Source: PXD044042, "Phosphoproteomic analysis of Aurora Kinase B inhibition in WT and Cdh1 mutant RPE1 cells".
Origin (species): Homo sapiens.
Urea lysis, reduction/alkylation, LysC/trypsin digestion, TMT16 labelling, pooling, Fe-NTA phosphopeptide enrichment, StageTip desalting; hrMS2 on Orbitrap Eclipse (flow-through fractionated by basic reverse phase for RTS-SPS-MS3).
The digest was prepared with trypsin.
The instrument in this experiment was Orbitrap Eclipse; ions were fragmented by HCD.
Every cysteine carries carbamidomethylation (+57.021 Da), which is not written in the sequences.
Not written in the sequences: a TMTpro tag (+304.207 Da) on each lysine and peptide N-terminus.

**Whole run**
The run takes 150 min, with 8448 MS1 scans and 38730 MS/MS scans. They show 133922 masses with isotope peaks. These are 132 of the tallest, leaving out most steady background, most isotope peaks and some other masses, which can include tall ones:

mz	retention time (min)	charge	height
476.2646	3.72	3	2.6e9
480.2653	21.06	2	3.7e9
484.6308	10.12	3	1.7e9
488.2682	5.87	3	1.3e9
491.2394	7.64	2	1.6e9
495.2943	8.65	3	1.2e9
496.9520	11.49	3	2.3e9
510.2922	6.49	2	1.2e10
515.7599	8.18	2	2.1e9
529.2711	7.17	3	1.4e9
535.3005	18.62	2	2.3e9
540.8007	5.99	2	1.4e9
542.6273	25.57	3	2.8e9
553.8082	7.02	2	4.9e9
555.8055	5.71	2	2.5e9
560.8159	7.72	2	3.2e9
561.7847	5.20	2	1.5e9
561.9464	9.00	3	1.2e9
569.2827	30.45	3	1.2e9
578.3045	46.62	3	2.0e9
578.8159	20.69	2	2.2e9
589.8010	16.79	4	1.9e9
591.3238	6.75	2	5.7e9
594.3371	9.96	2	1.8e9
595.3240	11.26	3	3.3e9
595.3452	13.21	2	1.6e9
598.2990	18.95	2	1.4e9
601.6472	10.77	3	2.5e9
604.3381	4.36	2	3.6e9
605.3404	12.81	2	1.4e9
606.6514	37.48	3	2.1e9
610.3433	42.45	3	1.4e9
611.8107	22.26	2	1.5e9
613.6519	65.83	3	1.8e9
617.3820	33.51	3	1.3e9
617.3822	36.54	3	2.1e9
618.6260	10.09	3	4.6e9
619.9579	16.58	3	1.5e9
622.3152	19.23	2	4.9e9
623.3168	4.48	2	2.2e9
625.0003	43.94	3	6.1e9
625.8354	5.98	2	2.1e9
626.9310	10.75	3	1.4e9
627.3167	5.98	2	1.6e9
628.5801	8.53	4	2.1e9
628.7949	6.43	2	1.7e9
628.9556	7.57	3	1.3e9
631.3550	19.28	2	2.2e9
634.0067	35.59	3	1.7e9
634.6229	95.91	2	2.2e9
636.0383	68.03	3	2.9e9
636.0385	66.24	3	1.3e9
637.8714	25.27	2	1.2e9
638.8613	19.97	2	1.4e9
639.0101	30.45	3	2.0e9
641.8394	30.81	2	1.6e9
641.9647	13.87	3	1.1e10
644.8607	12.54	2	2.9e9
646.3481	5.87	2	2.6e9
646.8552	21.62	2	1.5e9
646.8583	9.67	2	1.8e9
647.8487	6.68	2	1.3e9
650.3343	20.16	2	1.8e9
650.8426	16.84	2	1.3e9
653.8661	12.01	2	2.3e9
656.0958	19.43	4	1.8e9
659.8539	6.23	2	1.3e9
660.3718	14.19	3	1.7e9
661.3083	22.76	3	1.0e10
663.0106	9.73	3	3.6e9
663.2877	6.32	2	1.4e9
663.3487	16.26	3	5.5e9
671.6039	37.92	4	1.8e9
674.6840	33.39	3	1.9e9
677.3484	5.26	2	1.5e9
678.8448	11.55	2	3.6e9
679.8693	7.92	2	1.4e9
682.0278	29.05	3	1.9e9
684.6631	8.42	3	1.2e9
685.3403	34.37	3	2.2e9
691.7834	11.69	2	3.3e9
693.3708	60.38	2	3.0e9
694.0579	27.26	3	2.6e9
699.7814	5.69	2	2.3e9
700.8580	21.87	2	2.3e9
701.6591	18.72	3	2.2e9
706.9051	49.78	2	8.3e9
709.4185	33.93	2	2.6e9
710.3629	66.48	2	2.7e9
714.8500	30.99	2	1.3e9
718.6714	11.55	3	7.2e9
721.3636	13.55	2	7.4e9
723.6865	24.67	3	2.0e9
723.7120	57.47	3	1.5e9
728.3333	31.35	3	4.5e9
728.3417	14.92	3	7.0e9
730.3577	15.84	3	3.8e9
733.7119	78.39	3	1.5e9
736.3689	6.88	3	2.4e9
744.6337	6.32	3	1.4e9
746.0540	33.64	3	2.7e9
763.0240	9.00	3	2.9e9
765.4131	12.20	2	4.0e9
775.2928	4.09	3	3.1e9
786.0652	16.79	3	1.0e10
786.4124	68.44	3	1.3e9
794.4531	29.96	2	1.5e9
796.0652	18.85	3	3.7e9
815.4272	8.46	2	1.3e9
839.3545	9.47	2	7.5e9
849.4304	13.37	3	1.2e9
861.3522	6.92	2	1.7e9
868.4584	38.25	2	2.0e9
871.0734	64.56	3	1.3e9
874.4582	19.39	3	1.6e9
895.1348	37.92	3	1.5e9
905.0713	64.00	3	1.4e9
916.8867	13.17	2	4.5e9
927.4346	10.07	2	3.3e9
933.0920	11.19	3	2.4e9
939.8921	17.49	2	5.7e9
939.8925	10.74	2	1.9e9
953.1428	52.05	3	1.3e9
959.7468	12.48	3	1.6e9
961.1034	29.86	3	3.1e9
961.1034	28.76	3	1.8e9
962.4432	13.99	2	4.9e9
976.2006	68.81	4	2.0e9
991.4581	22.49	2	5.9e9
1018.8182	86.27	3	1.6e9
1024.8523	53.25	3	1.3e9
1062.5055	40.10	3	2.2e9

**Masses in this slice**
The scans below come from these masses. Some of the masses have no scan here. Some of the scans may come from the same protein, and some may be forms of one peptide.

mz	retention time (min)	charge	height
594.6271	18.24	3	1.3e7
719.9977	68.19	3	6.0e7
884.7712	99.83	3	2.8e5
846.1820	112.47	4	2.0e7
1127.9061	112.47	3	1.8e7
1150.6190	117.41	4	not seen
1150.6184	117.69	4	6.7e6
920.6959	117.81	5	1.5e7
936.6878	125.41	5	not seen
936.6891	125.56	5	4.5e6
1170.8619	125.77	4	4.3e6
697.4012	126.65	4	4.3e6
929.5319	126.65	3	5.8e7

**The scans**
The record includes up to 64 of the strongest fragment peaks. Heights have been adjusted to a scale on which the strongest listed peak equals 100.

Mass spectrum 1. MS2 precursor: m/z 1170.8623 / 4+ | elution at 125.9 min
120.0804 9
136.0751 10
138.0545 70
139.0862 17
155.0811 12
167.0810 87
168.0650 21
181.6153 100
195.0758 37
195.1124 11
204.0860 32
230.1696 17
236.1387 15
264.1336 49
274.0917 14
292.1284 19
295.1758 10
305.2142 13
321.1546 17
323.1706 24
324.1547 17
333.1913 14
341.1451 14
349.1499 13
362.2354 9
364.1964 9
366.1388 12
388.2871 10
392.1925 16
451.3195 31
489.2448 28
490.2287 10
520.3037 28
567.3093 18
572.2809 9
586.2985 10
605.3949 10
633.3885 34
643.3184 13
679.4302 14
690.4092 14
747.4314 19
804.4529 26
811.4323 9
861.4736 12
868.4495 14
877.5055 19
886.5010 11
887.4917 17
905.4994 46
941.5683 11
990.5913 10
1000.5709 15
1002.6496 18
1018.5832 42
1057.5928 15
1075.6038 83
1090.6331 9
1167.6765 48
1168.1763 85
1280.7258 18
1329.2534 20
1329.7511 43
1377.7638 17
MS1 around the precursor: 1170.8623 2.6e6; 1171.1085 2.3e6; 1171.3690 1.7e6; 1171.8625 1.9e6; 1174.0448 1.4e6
Shortlist:
- GGTLGGGTLGPPS(ph)PPGAPS(ph)PPEPGGEIELVFRPHPLLVEK with an M+1 precursor - 90%
From: E3 ubiquitin-protein ligase RING1 (RING1, Q06587)
Fragment annotation: 451.3195 (y1), 679.4302 (y3), 1002.6496 (y6), 1090.6331 (y16 2+), 1167.6765 (y18 2+), 1280.7258 (y20 2+), 1329.2534 (y21 2+), 886.5010 (y21 3+), 362.2354 (b1), 520.3037 (b3), 633.3885 (b4), 690.4092 (b5), 747.4314 (b6), 804.4529 (b7), 905.4994 (b8), 1018.5832 (b9), 1075.6038 (b10), 887.4917 (b8-H2O), 1000.5709 (b9-H2O), 1057.5928 (b10-H2O), 605.3949 (a4), 877.5055 (a8), 990.5913 (a9), 323.1706 (internal-PPGA), 324.1547 (internal-PPE), 341.1451 (internal-EPGG), 120.0804 (Imm-F), 305.2142 (tag ion), 1168.1763 (y18 2+ M+1), 1329.7511 (y21 2+ M+1)

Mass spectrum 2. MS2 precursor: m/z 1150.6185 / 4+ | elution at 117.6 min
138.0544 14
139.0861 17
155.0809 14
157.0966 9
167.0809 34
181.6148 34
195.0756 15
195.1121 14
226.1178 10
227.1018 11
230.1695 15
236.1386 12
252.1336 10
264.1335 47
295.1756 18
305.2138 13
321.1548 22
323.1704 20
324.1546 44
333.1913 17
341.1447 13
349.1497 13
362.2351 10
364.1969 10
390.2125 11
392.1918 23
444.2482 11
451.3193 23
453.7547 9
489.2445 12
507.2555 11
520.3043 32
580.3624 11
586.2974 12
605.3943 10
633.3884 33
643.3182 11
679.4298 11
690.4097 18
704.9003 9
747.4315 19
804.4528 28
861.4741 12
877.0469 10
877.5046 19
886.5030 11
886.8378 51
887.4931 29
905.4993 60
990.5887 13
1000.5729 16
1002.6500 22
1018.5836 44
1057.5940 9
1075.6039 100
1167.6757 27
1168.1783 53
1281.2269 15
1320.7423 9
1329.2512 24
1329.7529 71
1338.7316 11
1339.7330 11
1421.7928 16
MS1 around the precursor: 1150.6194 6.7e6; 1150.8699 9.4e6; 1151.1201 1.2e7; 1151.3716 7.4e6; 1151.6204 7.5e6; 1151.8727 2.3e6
Shortlist:
- GGTLGGGTLGPPS(ph)PPGAPSPPEPGGEIELVFRPHPLLVEK - 55%
- GGTLGGGTLGPPSPPGAPS(ph)PPEPGGEIELVFRPHPLLVEK - 35%
Positional isomers that this scan does not fully resolve.
From: E3 ubiquitin-protein ligase RING1 (RING1, Q06587)
Fragment annotation, assuming the first: 451.3193 (y1), 580.3624 (y2), 679.4298 (y3), 1002.6500 (y6), 1167.6757 (y18 2+), 1329.2512 (y21 2+), 886.5030 (y21 3+), 362.2351 (b1), 520.3043 (b3), 633.3884 (b4), 690.4097 (b5), 747.4315 (b6), 804.4528 (b7), 905.4993 (b8), 1018.5836 (b9), 1075.6039 (b10), 1320.7423 (y21-NH3 2+), 887.4931 (b8-H2O), 1000.5729 (b9-H2O), 1057.5940 (b10-H2O), 1338.7316 (b13-H3PO4), 605.3943 (a4), 877.5046 (a8), 990.5887 (a9), 155.0809 (internal-GP), 195.1121 (internal-PP), 226.1178 (internal-PGA), 227.1018 (internal-PE), 252.1336 (internal-GPP), 323.1704 (internal-PPGA), 324.1546 (internal-PPE), 341.1447 (internal-EPGG), 507.2555 (internal-PPGAPS), 305.2138 (tag ion), 1168.1783 (y18 2+ M+1), 1329.7529 (y21 2+ M+1), 1339.7330 (b13-H3PO4 M+1)

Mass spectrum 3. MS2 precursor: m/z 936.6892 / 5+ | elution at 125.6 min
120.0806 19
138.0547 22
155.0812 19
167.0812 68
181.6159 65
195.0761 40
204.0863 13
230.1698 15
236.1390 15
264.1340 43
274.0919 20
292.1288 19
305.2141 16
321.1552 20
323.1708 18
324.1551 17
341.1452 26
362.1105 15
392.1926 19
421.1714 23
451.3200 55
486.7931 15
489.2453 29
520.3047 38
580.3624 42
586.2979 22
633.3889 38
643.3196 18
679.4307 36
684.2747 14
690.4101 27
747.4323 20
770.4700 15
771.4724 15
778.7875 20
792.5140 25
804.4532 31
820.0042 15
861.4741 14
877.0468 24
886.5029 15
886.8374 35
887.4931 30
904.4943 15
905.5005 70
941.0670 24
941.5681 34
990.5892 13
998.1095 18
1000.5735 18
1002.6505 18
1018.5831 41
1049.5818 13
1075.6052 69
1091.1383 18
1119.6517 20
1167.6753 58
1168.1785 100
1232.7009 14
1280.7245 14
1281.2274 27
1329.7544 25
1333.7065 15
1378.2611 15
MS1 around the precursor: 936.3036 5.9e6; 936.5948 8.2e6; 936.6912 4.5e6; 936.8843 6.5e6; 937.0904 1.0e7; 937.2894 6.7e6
Shortlist:
- GGTLGGGTLGPPS(ph)PPGAPS(ph)PPEPGGEIELVFRPHPLLVEK - 90%
From: E3 ubiquitin-protein ligase RING1 (RING1, Q06587)
Fragment annotation: 451.3200 (y1), 580.3624 (y2), 679.4307 (y3), 792.5140 (y4), 1002.6505 (y6), 770.4700 (y10 2+), 820.0042 (y11 2+), 941.0670 (y13 2+), 1167.6753 (y18 2+), 778.7875 (y18 3+), 1280.7245 (y20 2+), 886.5029 (y21 3+), 520.3047 (b3), 633.3889 (b4), 690.4101 (b5), 747.4323 (b6), 804.4532 (b7), 905.5005 (b8), 1018.5831 (b9), 1075.6052 (b10), 887.4931 (b8-H2O), 1000.5735 (b9-H2O), 990.5892 (a9), 155.0812 (internal-GP), 323.1708 (internal-PPGA), 324.1551 (internal-PPE), 341.1452 (internal-EPGG), 362.1105 (internal-PPS(ph)), 120.0806 (Imm-F), 305.2141 (tag ion), 886.8374 (y21 3+ M+1), 941.5681 (y13 2+ M+1), 1168.1785 (y18 2+ M+1), 1281.2274 (y20 2+ M+1)

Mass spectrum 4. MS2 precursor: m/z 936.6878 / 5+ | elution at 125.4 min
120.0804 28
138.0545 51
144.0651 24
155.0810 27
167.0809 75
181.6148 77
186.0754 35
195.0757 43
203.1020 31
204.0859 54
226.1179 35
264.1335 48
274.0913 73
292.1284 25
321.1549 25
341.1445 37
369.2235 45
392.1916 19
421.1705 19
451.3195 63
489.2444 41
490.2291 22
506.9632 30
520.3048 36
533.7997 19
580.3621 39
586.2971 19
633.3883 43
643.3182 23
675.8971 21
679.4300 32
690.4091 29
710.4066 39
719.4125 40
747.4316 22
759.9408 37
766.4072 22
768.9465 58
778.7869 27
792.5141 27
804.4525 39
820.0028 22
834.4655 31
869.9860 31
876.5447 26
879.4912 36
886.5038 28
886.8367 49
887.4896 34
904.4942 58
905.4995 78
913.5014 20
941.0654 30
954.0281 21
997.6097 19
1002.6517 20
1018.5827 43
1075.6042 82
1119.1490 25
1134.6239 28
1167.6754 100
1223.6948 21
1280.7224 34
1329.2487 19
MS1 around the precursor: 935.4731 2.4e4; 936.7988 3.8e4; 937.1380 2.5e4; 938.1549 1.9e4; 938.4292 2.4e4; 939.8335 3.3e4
Same precursor as scan 3 and at about the same time. The peaks in common include scan 3's y4, y6, y11 2+, y13 2+, y18 2+, y18 3+, y20 2+ and y21 3+.
Shortlist:
- GGTLGGGTLGPPS(ph)PPGAPS(ph)PPEPGGEIELVFRPHPLLVEK - 99%
From: E3 ubiquitin-protein ligase RING1 (RING1, Q06587)
Fragment annotation: 451.3195 (y1), 580.3621 (y2), 679.4300 (y3), 792.5141 (y4), 1002.6517 (y6), 820.0028 (y11 2+), 876.5447 (y12 2+), 941.0654 (y13 2+), 997.6097 (y14 2+), 1119.1490 (y17 2+), 1167.6754 (y18 2+), 778.7869 (y18 3+), 1280.7224 (y20 2+), 1329.2487 (y21 2+), 886.5038 (y21 3+), 520.3048 (b3), 633.3883 (b4), 690.4091 (b5), 747.4316 (b6), 804.4525 (b7), 905.4995 (b8), 1018.5827 (b9), 1075.6042 (b10), 1223.6948 (y19-NH3 2+), 887.4896 (b8-H2O), 155.0810 (internal-GP), 226.1179 (internal-PGA), 341.1445 (internal-EPGG), 120.0804 (Imm-F), 886.8367 (y21 3+ M+1)

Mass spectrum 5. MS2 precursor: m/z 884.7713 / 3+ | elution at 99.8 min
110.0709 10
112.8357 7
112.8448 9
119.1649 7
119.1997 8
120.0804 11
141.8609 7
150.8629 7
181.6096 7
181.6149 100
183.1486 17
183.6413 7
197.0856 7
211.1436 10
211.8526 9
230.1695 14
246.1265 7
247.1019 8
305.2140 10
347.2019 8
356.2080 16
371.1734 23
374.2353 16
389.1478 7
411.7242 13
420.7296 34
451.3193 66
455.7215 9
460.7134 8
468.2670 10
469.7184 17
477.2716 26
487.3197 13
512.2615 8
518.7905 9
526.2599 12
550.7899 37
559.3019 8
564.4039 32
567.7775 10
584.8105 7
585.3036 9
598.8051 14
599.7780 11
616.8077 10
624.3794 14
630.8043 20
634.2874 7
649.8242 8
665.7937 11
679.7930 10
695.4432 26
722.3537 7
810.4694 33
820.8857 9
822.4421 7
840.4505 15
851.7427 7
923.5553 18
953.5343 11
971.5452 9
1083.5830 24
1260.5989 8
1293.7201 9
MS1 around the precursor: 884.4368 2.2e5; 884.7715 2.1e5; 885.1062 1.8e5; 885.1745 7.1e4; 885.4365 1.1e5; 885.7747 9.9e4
Shortlist:
- S(ph)LHSELM(ox)CPICLDMLK with an M+1 precursor - 99%
From: E3 ubiquitin-protein ligase RING1 (RING1, Q06587) (or a close relative)
Fragment annotation: 451.3193 (y1), 564.4039 (y2), 695.4432 (y3), 810.4694 (y4), 923.5553 (y5), 1083.5830 (y6), 1293.7201 (y8), 722.3537 (b3), 469.7184 (b5 2+), 526.2599 (b6 2+), 599.7780 (b7 2+), 679.7930 (b8 2+), 487.3197 (b2-H3PO4), 624.3794 (b3-H3PO4), 356.2080 (b4-H3PO4 2+), 840.4505 (b5-H3PO4), 420.7296 (b5-H3PO4 2+), 460.7134 (b5-H2O 2+), 953.5343 (b6-H3PO4), 477.2716 (b6-H3PO4 2+), 550.7899 (b7-H3PO4 2+), 1260.5989 (b8-H3PO4), 630.8043 (b8-H3PO4 2+), 183.1486 (internal-PI-CO), 211.1436 (internal-PI), 371.1734 (internal-CPI), 389.1478 (internal-CLD), 110.0709 (Imm-H), 305.2140 (tag ion)

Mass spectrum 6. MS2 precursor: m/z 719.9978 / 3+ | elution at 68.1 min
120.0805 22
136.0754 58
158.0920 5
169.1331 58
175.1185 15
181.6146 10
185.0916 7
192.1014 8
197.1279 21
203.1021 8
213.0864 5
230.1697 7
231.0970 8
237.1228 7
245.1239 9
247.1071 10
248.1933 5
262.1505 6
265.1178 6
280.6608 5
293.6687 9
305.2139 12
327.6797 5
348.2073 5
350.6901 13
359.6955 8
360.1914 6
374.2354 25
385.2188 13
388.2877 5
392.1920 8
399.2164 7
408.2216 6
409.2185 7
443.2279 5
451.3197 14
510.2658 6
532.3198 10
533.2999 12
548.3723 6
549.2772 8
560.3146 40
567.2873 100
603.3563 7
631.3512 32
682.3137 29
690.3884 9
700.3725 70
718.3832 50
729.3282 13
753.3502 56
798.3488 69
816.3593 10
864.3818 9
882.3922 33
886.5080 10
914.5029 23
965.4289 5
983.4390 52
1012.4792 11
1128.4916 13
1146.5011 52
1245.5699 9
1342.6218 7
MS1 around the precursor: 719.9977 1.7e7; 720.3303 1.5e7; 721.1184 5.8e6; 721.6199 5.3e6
Shortlist:
- S(ph)WASPVYTEADGTFSR - 99%
From: a variant or close relative of LIM domain only protein 7 (LMO7, Q8WWI1)
Fragment annotation: 175.1185 (y1), 262.1505 (y2), 409.2185 (y3), 510.2658 (y4), 567.2873 (y5), 682.3137 (y6), 753.3502 (y7), 882.3922 (y8), 983.4390 (y9), 1146.5011 (y10), 1245.5699 (y11), 1342.6218 (y12), 729.3282 (b3), 816.3593 (b4), 1012.4792 (b6), 158.0920 (y1-NH3), 245.1239 (y2-NH3), 392.1920 (y3-NH3), 549.2772 (y5-H2O), 864.3818 (y8-H2O), 965.4289 (y9-H2O), 1128.4916 (y10-H2O), 560.3146 (b2-H3PO4), 631.3512 (b3-H3PO4), 718.3832 (b4-H3PO4), 798.3488 (b4-H2O), 914.5029 (b6-H3PO4), 169.1331 (internal-PV-CO), 185.0916 (internal-SP), 197.1279 (internal-PV), 203.1021 (internal-TE-CO), 213.0864 (internal-TE-H2O), 231.0970 (internal-TE), 237.1228 (internal-YT-CO), 247.1071 (internal-YT-H2O), 265.1178 (internal-YT), 360.1914 (internal-PVY), 120.0805 (Imm-F), 136.0754 (Imm-Y), 305.2139 (tag ion)

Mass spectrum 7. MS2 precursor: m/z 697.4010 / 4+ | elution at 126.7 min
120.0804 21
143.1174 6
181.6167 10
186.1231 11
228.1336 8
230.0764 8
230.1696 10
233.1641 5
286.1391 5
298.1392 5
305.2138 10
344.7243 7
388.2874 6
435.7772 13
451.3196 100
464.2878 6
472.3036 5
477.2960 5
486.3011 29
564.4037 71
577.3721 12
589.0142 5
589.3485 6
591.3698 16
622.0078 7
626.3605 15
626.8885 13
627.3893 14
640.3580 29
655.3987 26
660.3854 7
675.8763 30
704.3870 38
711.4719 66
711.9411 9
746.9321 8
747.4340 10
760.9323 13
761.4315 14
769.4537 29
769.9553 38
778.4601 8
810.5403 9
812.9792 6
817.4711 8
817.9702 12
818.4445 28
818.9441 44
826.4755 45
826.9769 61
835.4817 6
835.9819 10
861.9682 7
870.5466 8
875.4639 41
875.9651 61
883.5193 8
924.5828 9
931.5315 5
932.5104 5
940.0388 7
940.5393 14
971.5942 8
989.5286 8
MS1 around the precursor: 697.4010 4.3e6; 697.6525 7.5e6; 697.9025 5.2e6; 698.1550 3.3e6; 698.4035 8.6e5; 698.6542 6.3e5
Shortlist:
- INRLS(ph)TPIAGLDNINVFLK - 90%
- INRLST(ph)PIAGLDNINVFLK - 10%
Positional isomers that this scan does not fully resolve.
From: LIM domain only protein 7 (LMO7, Q8WWI1)
Fragment annotation, assuming the first: 451.3196 (y1), 564.4037 (y2), 711.4719 (y3), 810.5403 (y4), 924.5828 (y5), 344.7243 (b3 2+), 640.3580 (b8 2+), 675.8763 (b9 2+), 704.3870 (b10 2+), 760.9323 (b11 2+), 818.4445 (b12 2+), 875.4639 (b13 2+), 870.5466 (b5-H3PO4), 435.7772 (b5-H3PO4 2+), 971.5942 (b6-H3PO4), 486.3011 (b6-H3PO4 2+), 591.3698 (b8-H3PO4 2+), 626.8885 (b9-H3PO4 2+), 655.3987 (b10-H3PO4 2+), 711.9411 (b11-H3PO4 2+), 769.4537 (b12-H3PO4 2+), 826.4755 (b13-H3PO4 2+), 940.0388 (b15-H3PO4 2+), 228.1336 (internal-NI), 230.0764 (internal-DN), 286.1391 (internal-GLD), 120.0804 (Imm-F), 305.2138 (tag ion), 627.3893 (b9-H3PO4 2+ M+1), 761.4315 (b11 2+ M+1), 769.9553 (b12-H3PO4 2+ M+1), 818.9441 (b12 2+ M+1), 826.9769 (b13-H3PO4 2+ M+1), 875.9651 (b13 2+ M+1), 940.5393 (b15-H3PO4 2+ M+1)

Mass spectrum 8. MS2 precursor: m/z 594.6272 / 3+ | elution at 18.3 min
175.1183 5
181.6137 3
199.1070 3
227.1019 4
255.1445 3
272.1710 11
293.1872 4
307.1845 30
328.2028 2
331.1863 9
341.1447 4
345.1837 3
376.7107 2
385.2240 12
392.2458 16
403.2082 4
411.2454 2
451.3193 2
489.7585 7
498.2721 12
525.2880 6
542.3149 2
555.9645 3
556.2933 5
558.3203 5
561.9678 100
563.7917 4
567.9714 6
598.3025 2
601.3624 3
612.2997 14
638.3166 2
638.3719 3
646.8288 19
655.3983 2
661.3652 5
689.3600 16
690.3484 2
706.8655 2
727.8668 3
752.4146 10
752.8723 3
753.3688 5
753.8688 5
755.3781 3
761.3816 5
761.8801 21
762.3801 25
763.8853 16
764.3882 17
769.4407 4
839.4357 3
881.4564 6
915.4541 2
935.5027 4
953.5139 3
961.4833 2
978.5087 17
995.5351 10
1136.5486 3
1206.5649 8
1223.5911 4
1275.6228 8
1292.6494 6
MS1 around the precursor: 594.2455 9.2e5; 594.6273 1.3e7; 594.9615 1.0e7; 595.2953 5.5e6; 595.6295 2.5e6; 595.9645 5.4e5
Shortlist:
- SPS(ph)MPENLNRPR - 99%
From: M-phase inducer phosphatase 3 (CDC25C, P30307)
Fragment annotation: 175.1183 (y1), 272.1710 (y2), 542.3149 (y4), 655.3983 (y5), 328.2028 (y5 2+), 769.4407 (y6), 385.2240 (y6 2+), 995.5351 (y8), 498.2721 (y8 2+), 563.7917 (y9 2+), 392.2458 (b1), 255.1445 (y2-NH3), 411.2454 (y3-NH3), 525.2880 (y4-NH3), 638.3719 (y5-NH3), 752.4146 (y6-NH3), 376.7107 (y6-NH3 2+), 881.4564 (y7-NH3), 978.5087 (y8-NH3), 489.7585 (y8-NH3 2+), 598.3025 (y10-H3PO4 2+), 1292.6494 (y11-H3PO4), 646.8288 (y11-H3PO4 2+), 558.3203 (b3-H3PO4), 689.3600 (b4-H3PO4), 915.4541 (b6-H3PO4), 706.8655 (b10-H3PO4 2+), 561.9678 (p-H3PO4 3+), 199.1070 (internal-PE-CO), 227.1019 (internal-PE), 341.1447 (internal-PEN)

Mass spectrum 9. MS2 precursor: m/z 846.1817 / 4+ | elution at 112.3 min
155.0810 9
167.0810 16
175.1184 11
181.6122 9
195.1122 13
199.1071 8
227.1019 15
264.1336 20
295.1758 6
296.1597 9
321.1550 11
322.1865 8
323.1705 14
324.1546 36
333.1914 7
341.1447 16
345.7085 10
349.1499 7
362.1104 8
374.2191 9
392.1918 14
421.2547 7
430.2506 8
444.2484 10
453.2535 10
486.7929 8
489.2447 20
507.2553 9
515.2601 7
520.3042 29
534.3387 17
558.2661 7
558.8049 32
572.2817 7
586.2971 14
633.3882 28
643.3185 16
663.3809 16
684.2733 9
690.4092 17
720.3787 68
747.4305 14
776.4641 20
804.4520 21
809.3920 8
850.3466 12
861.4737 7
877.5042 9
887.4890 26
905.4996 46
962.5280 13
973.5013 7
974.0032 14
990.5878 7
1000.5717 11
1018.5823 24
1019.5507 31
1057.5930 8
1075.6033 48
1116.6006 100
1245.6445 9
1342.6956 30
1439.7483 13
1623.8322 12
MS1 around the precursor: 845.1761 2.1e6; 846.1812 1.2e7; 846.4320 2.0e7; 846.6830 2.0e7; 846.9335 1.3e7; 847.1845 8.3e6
Compared with scan 4, the neutral mass is about 1297.70 Da lighter. The peaks in common include scan 4's b3, b4, b5, b6, b7, b8, b9 and b10.
Shortlist:
- GGTLGGGTLGPPS(ph)PPGAPSPPEPGGEIELVFR - 90%
From: E3 ubiquitin-protein ligase RING1 (RING1, Q06587)
Fragment annotation: 175.1184 (y1), 322.1865 (y2), 421.2547 (y3), 534.3387 (y4), 663.3809 (y5), 776.4641 (y6), 453.2535 (y7 2+), 962.5280 (y8), 1019.5507 (y9), 1116.6006 (y10), 558.8049 (y10 2+), 1245.6445 (y11), 1342.6956 (y12), 1439.7483 (y13), 720.3787 (y13 2+), 1623.8322 (y15), 973.5013 (y19 2+), 520.3042 (b3), 633.3882 (b4), 690.4092 (b5), 747.4305 (b6), 804.4520 (b7), 905.4996 (b8), 1018.5823 (b9), 1075.6033 (b10), 444.2484 (y7-H2O 2+), 887.4890 (b8-H2O), 1000.5717 (b9-H2O), 1057.5930 (b10-H2O), 877.5042 (a8), 990.5878 (a9), 155.0810 (internal-GP), 195.1122 (internal-PP), 199.1071 (internal-PE-CO), 227.1019 (internal-PE), 323.1705 (internal-PPGA), 324.1546 (internal-PPE), 341.1447 (internal-EPGG), 362.1104 (internal-PPS(ph)), 507.2553 (internal-PPGAPS), 974.0032 (y19 2+ M+1)

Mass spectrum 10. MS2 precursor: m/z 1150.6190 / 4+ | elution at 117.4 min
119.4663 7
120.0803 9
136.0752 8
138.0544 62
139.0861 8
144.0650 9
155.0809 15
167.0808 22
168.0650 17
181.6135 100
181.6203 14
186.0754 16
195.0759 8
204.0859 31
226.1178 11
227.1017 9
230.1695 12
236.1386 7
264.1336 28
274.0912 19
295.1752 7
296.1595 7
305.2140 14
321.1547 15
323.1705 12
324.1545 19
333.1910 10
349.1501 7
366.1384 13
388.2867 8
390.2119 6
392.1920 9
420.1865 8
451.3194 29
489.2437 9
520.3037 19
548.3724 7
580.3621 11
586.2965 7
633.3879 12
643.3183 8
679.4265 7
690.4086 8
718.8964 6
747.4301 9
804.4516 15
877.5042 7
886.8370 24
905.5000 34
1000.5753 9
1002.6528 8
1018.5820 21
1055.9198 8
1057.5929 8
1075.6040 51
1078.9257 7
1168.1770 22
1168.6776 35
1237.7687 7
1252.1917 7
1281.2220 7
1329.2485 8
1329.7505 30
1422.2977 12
Shortlist:
- GGTLGGGTLGPPSPPGAPS(ph)PPEPGGEIELVFRPHPLLVEK - 50%
- GGTLGGGTLGPPS(ph)PPGAPSPPEPGGEIELVFRPHPLLVEK - 40%
Positional isomers that this scan does not fully resolve.
From: E3 ubiquitin-protein ligase RING1 (RING1, Q06587)
Fragment annotation, assuming the first: 451.3194 (y1), 580.3621 (y2), 679.4265 (y3), 1002.6528 (y6), 1329.2485 (y21 2+), 520.3037 (b3), 633.3879 (b4), 690.4086 (b5), 747.4301 (b6), 804.4516 (b7), 905.5000 (b8), 1018.5820 (b9), 1075.6040 (b10), 1000.5753 (b9-H2O), 1057.5929 (b10-H2O), 877.5042 (a8), 226.1178 (internal-PGA), 323.1705 (internal-PPGA), 324.1545 (internal-PPE), 120.0803 (Imm-F), 305.2140 (tag ion)

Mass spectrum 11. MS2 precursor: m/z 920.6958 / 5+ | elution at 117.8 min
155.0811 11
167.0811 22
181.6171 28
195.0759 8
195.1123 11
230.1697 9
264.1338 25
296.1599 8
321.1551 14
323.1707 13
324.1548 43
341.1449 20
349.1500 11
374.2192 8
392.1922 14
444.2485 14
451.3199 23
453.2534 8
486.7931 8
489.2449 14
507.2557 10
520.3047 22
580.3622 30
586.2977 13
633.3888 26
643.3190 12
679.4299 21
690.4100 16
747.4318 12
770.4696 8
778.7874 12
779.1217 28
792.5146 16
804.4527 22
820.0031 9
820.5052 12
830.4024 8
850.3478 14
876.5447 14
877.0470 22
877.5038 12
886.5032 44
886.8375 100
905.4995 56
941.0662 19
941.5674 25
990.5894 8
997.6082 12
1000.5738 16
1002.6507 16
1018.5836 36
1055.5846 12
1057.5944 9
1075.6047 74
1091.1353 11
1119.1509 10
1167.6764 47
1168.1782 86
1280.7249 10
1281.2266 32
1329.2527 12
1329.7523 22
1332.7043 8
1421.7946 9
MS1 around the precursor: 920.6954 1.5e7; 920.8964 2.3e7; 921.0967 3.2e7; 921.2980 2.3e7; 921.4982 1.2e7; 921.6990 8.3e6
Relative to scan 4, the neutral mass is about 79.96 Da lighter. Recurring here: that scan's y13 2+, y14 2+, y17 2+, y18 2+, y18 3+, y20 2+, y21 2+ and y21 3+.
Shortlist:
- GGTLGGGTLGPPS(ph)PPGAPSPPEPGGEIELVFRPHPLLVEK - 50%
- GGTLGGGTLGPPSPPGAPS(ph)PPEPGGEIELVFRPHPLLVEK - 50%
Positional isomers that this scan does not fully resolve.
From: E3 ubiquitin-protein ligase RING1 (RING1, Q06587)
Fragment annotation, assuming the first: 451.3199 (y1), 580.3622 (y2), 679.4299 (y3), 792.5146 (y4), 1002.6507 (y6), 770.4696 (y10 2+), 820.0031 (y11 2+), 876.5447 (y12 2+), 941.0662 (y13 2+), 997.6082 (y14 2+), 1119.1509 (y17 2+), 1167.6764 (y18 2+), 778.7874 (y18 3+), 1280.7249 (y20 2+), 1329.2527 (y21 2+), 886.5032 (y21 3+), 520.3047 (b3), 633.3888 (b4), 690.4100 (b5), 747.4318 (b6), 804.4527 (b7), 905.4995 (b8), 1018.5836 (b9), 1075.6047 (b10), 1000.5738 (b9-H2O), 1057.5944 (b10-H2O), 877.5038 (a8), 990.5894 (a9), 155.0811 (internal-GP), 195.1123 (internal-PP), 323.1707 (internal-PPGA), 324.1548 (internal-PPE), 341.1449 (internal-EPGG), 507.2557 (internal-PPGAPS), 779.1217 (y18 3+ M+1), 820.5052 (y11 2+ M+1), 877.0470 (y12 2+ M+1), 886.8375 (y21 3+ M+1), 941.5674 (y13 2+ M+1), 1168.1782 (y18 2+ M+1), 1329.7523 (y21 2+ M+1)

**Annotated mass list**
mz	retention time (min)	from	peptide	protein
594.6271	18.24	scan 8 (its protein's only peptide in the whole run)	SPS(ph)MPENLNRPR	CDC25C (rests on one peptide)
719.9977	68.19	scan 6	S(ph)WASPVYTEADGTFSR	a variant or close relative of LMO7
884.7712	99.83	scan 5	S(ph)LHSELM(ox)CPICLDMLK with an M+1 precursor	RING1 (or a close relative)
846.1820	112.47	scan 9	GGTLGGGTLGPPS(ph)PPGAPSPPEPGGEIELVFR	RING1
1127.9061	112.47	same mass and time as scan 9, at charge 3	GGTLGGGTLGPPS(ph)PPGAPSPPEPGGEIELVFR	RING1
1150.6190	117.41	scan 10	GGTLGGGTLGPPSPPGAPS(ph)PPEPGGEIELVFRPHPLLVEK (site uncertain)	RING1
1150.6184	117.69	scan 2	GGTLGGGTLGPPS(ph)PPGAPSPPEPGGEIELVFRPHPLLVEK (site uncertain)	RING1
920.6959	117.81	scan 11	GGTLGGGTLGPPS(ph)PPGAPSPPEPGGEIELVFRPHPLLVEK (site uncertain)	RING1
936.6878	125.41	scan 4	GGTLGGGTLGPPS(ph)PPGAPS(ph)PPEPGGEIELVFRPHPLLVEK	RING1
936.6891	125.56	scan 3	GGTLGGGTLGPPS(ph)PPGAPS(ph)PPEPGGEIELVFRPHPLLVEK	RING1
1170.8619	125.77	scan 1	GGTLGGGTLGPPS(ph)PPGAPS(ph)PPEPGGEIELVFRPHPLLVEK with an M+1 precursor	RING1
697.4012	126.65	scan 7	INRLS(ph)TPIAGLDNINVFLK (site uncertain)	LMO7
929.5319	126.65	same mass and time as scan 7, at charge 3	INRLS(ph)TPIAGLDNINVFLK (site uncertain)	LMO7

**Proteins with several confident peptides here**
- Scans 1, 2, 3, 4, 5, 9, 10 and 11: 3 peptides of E3 ubiquitin-protein ligase RING1 (RING1, Q06587). These scans cover residues 41-56 and 236-275 of its 406 residues. 1 of the peptides could also come from a close relative.
- Scans 6 and 7: 2 peptides of LIM domain only protein 7 (LMO7, Q8WWI1) or of its close relatives.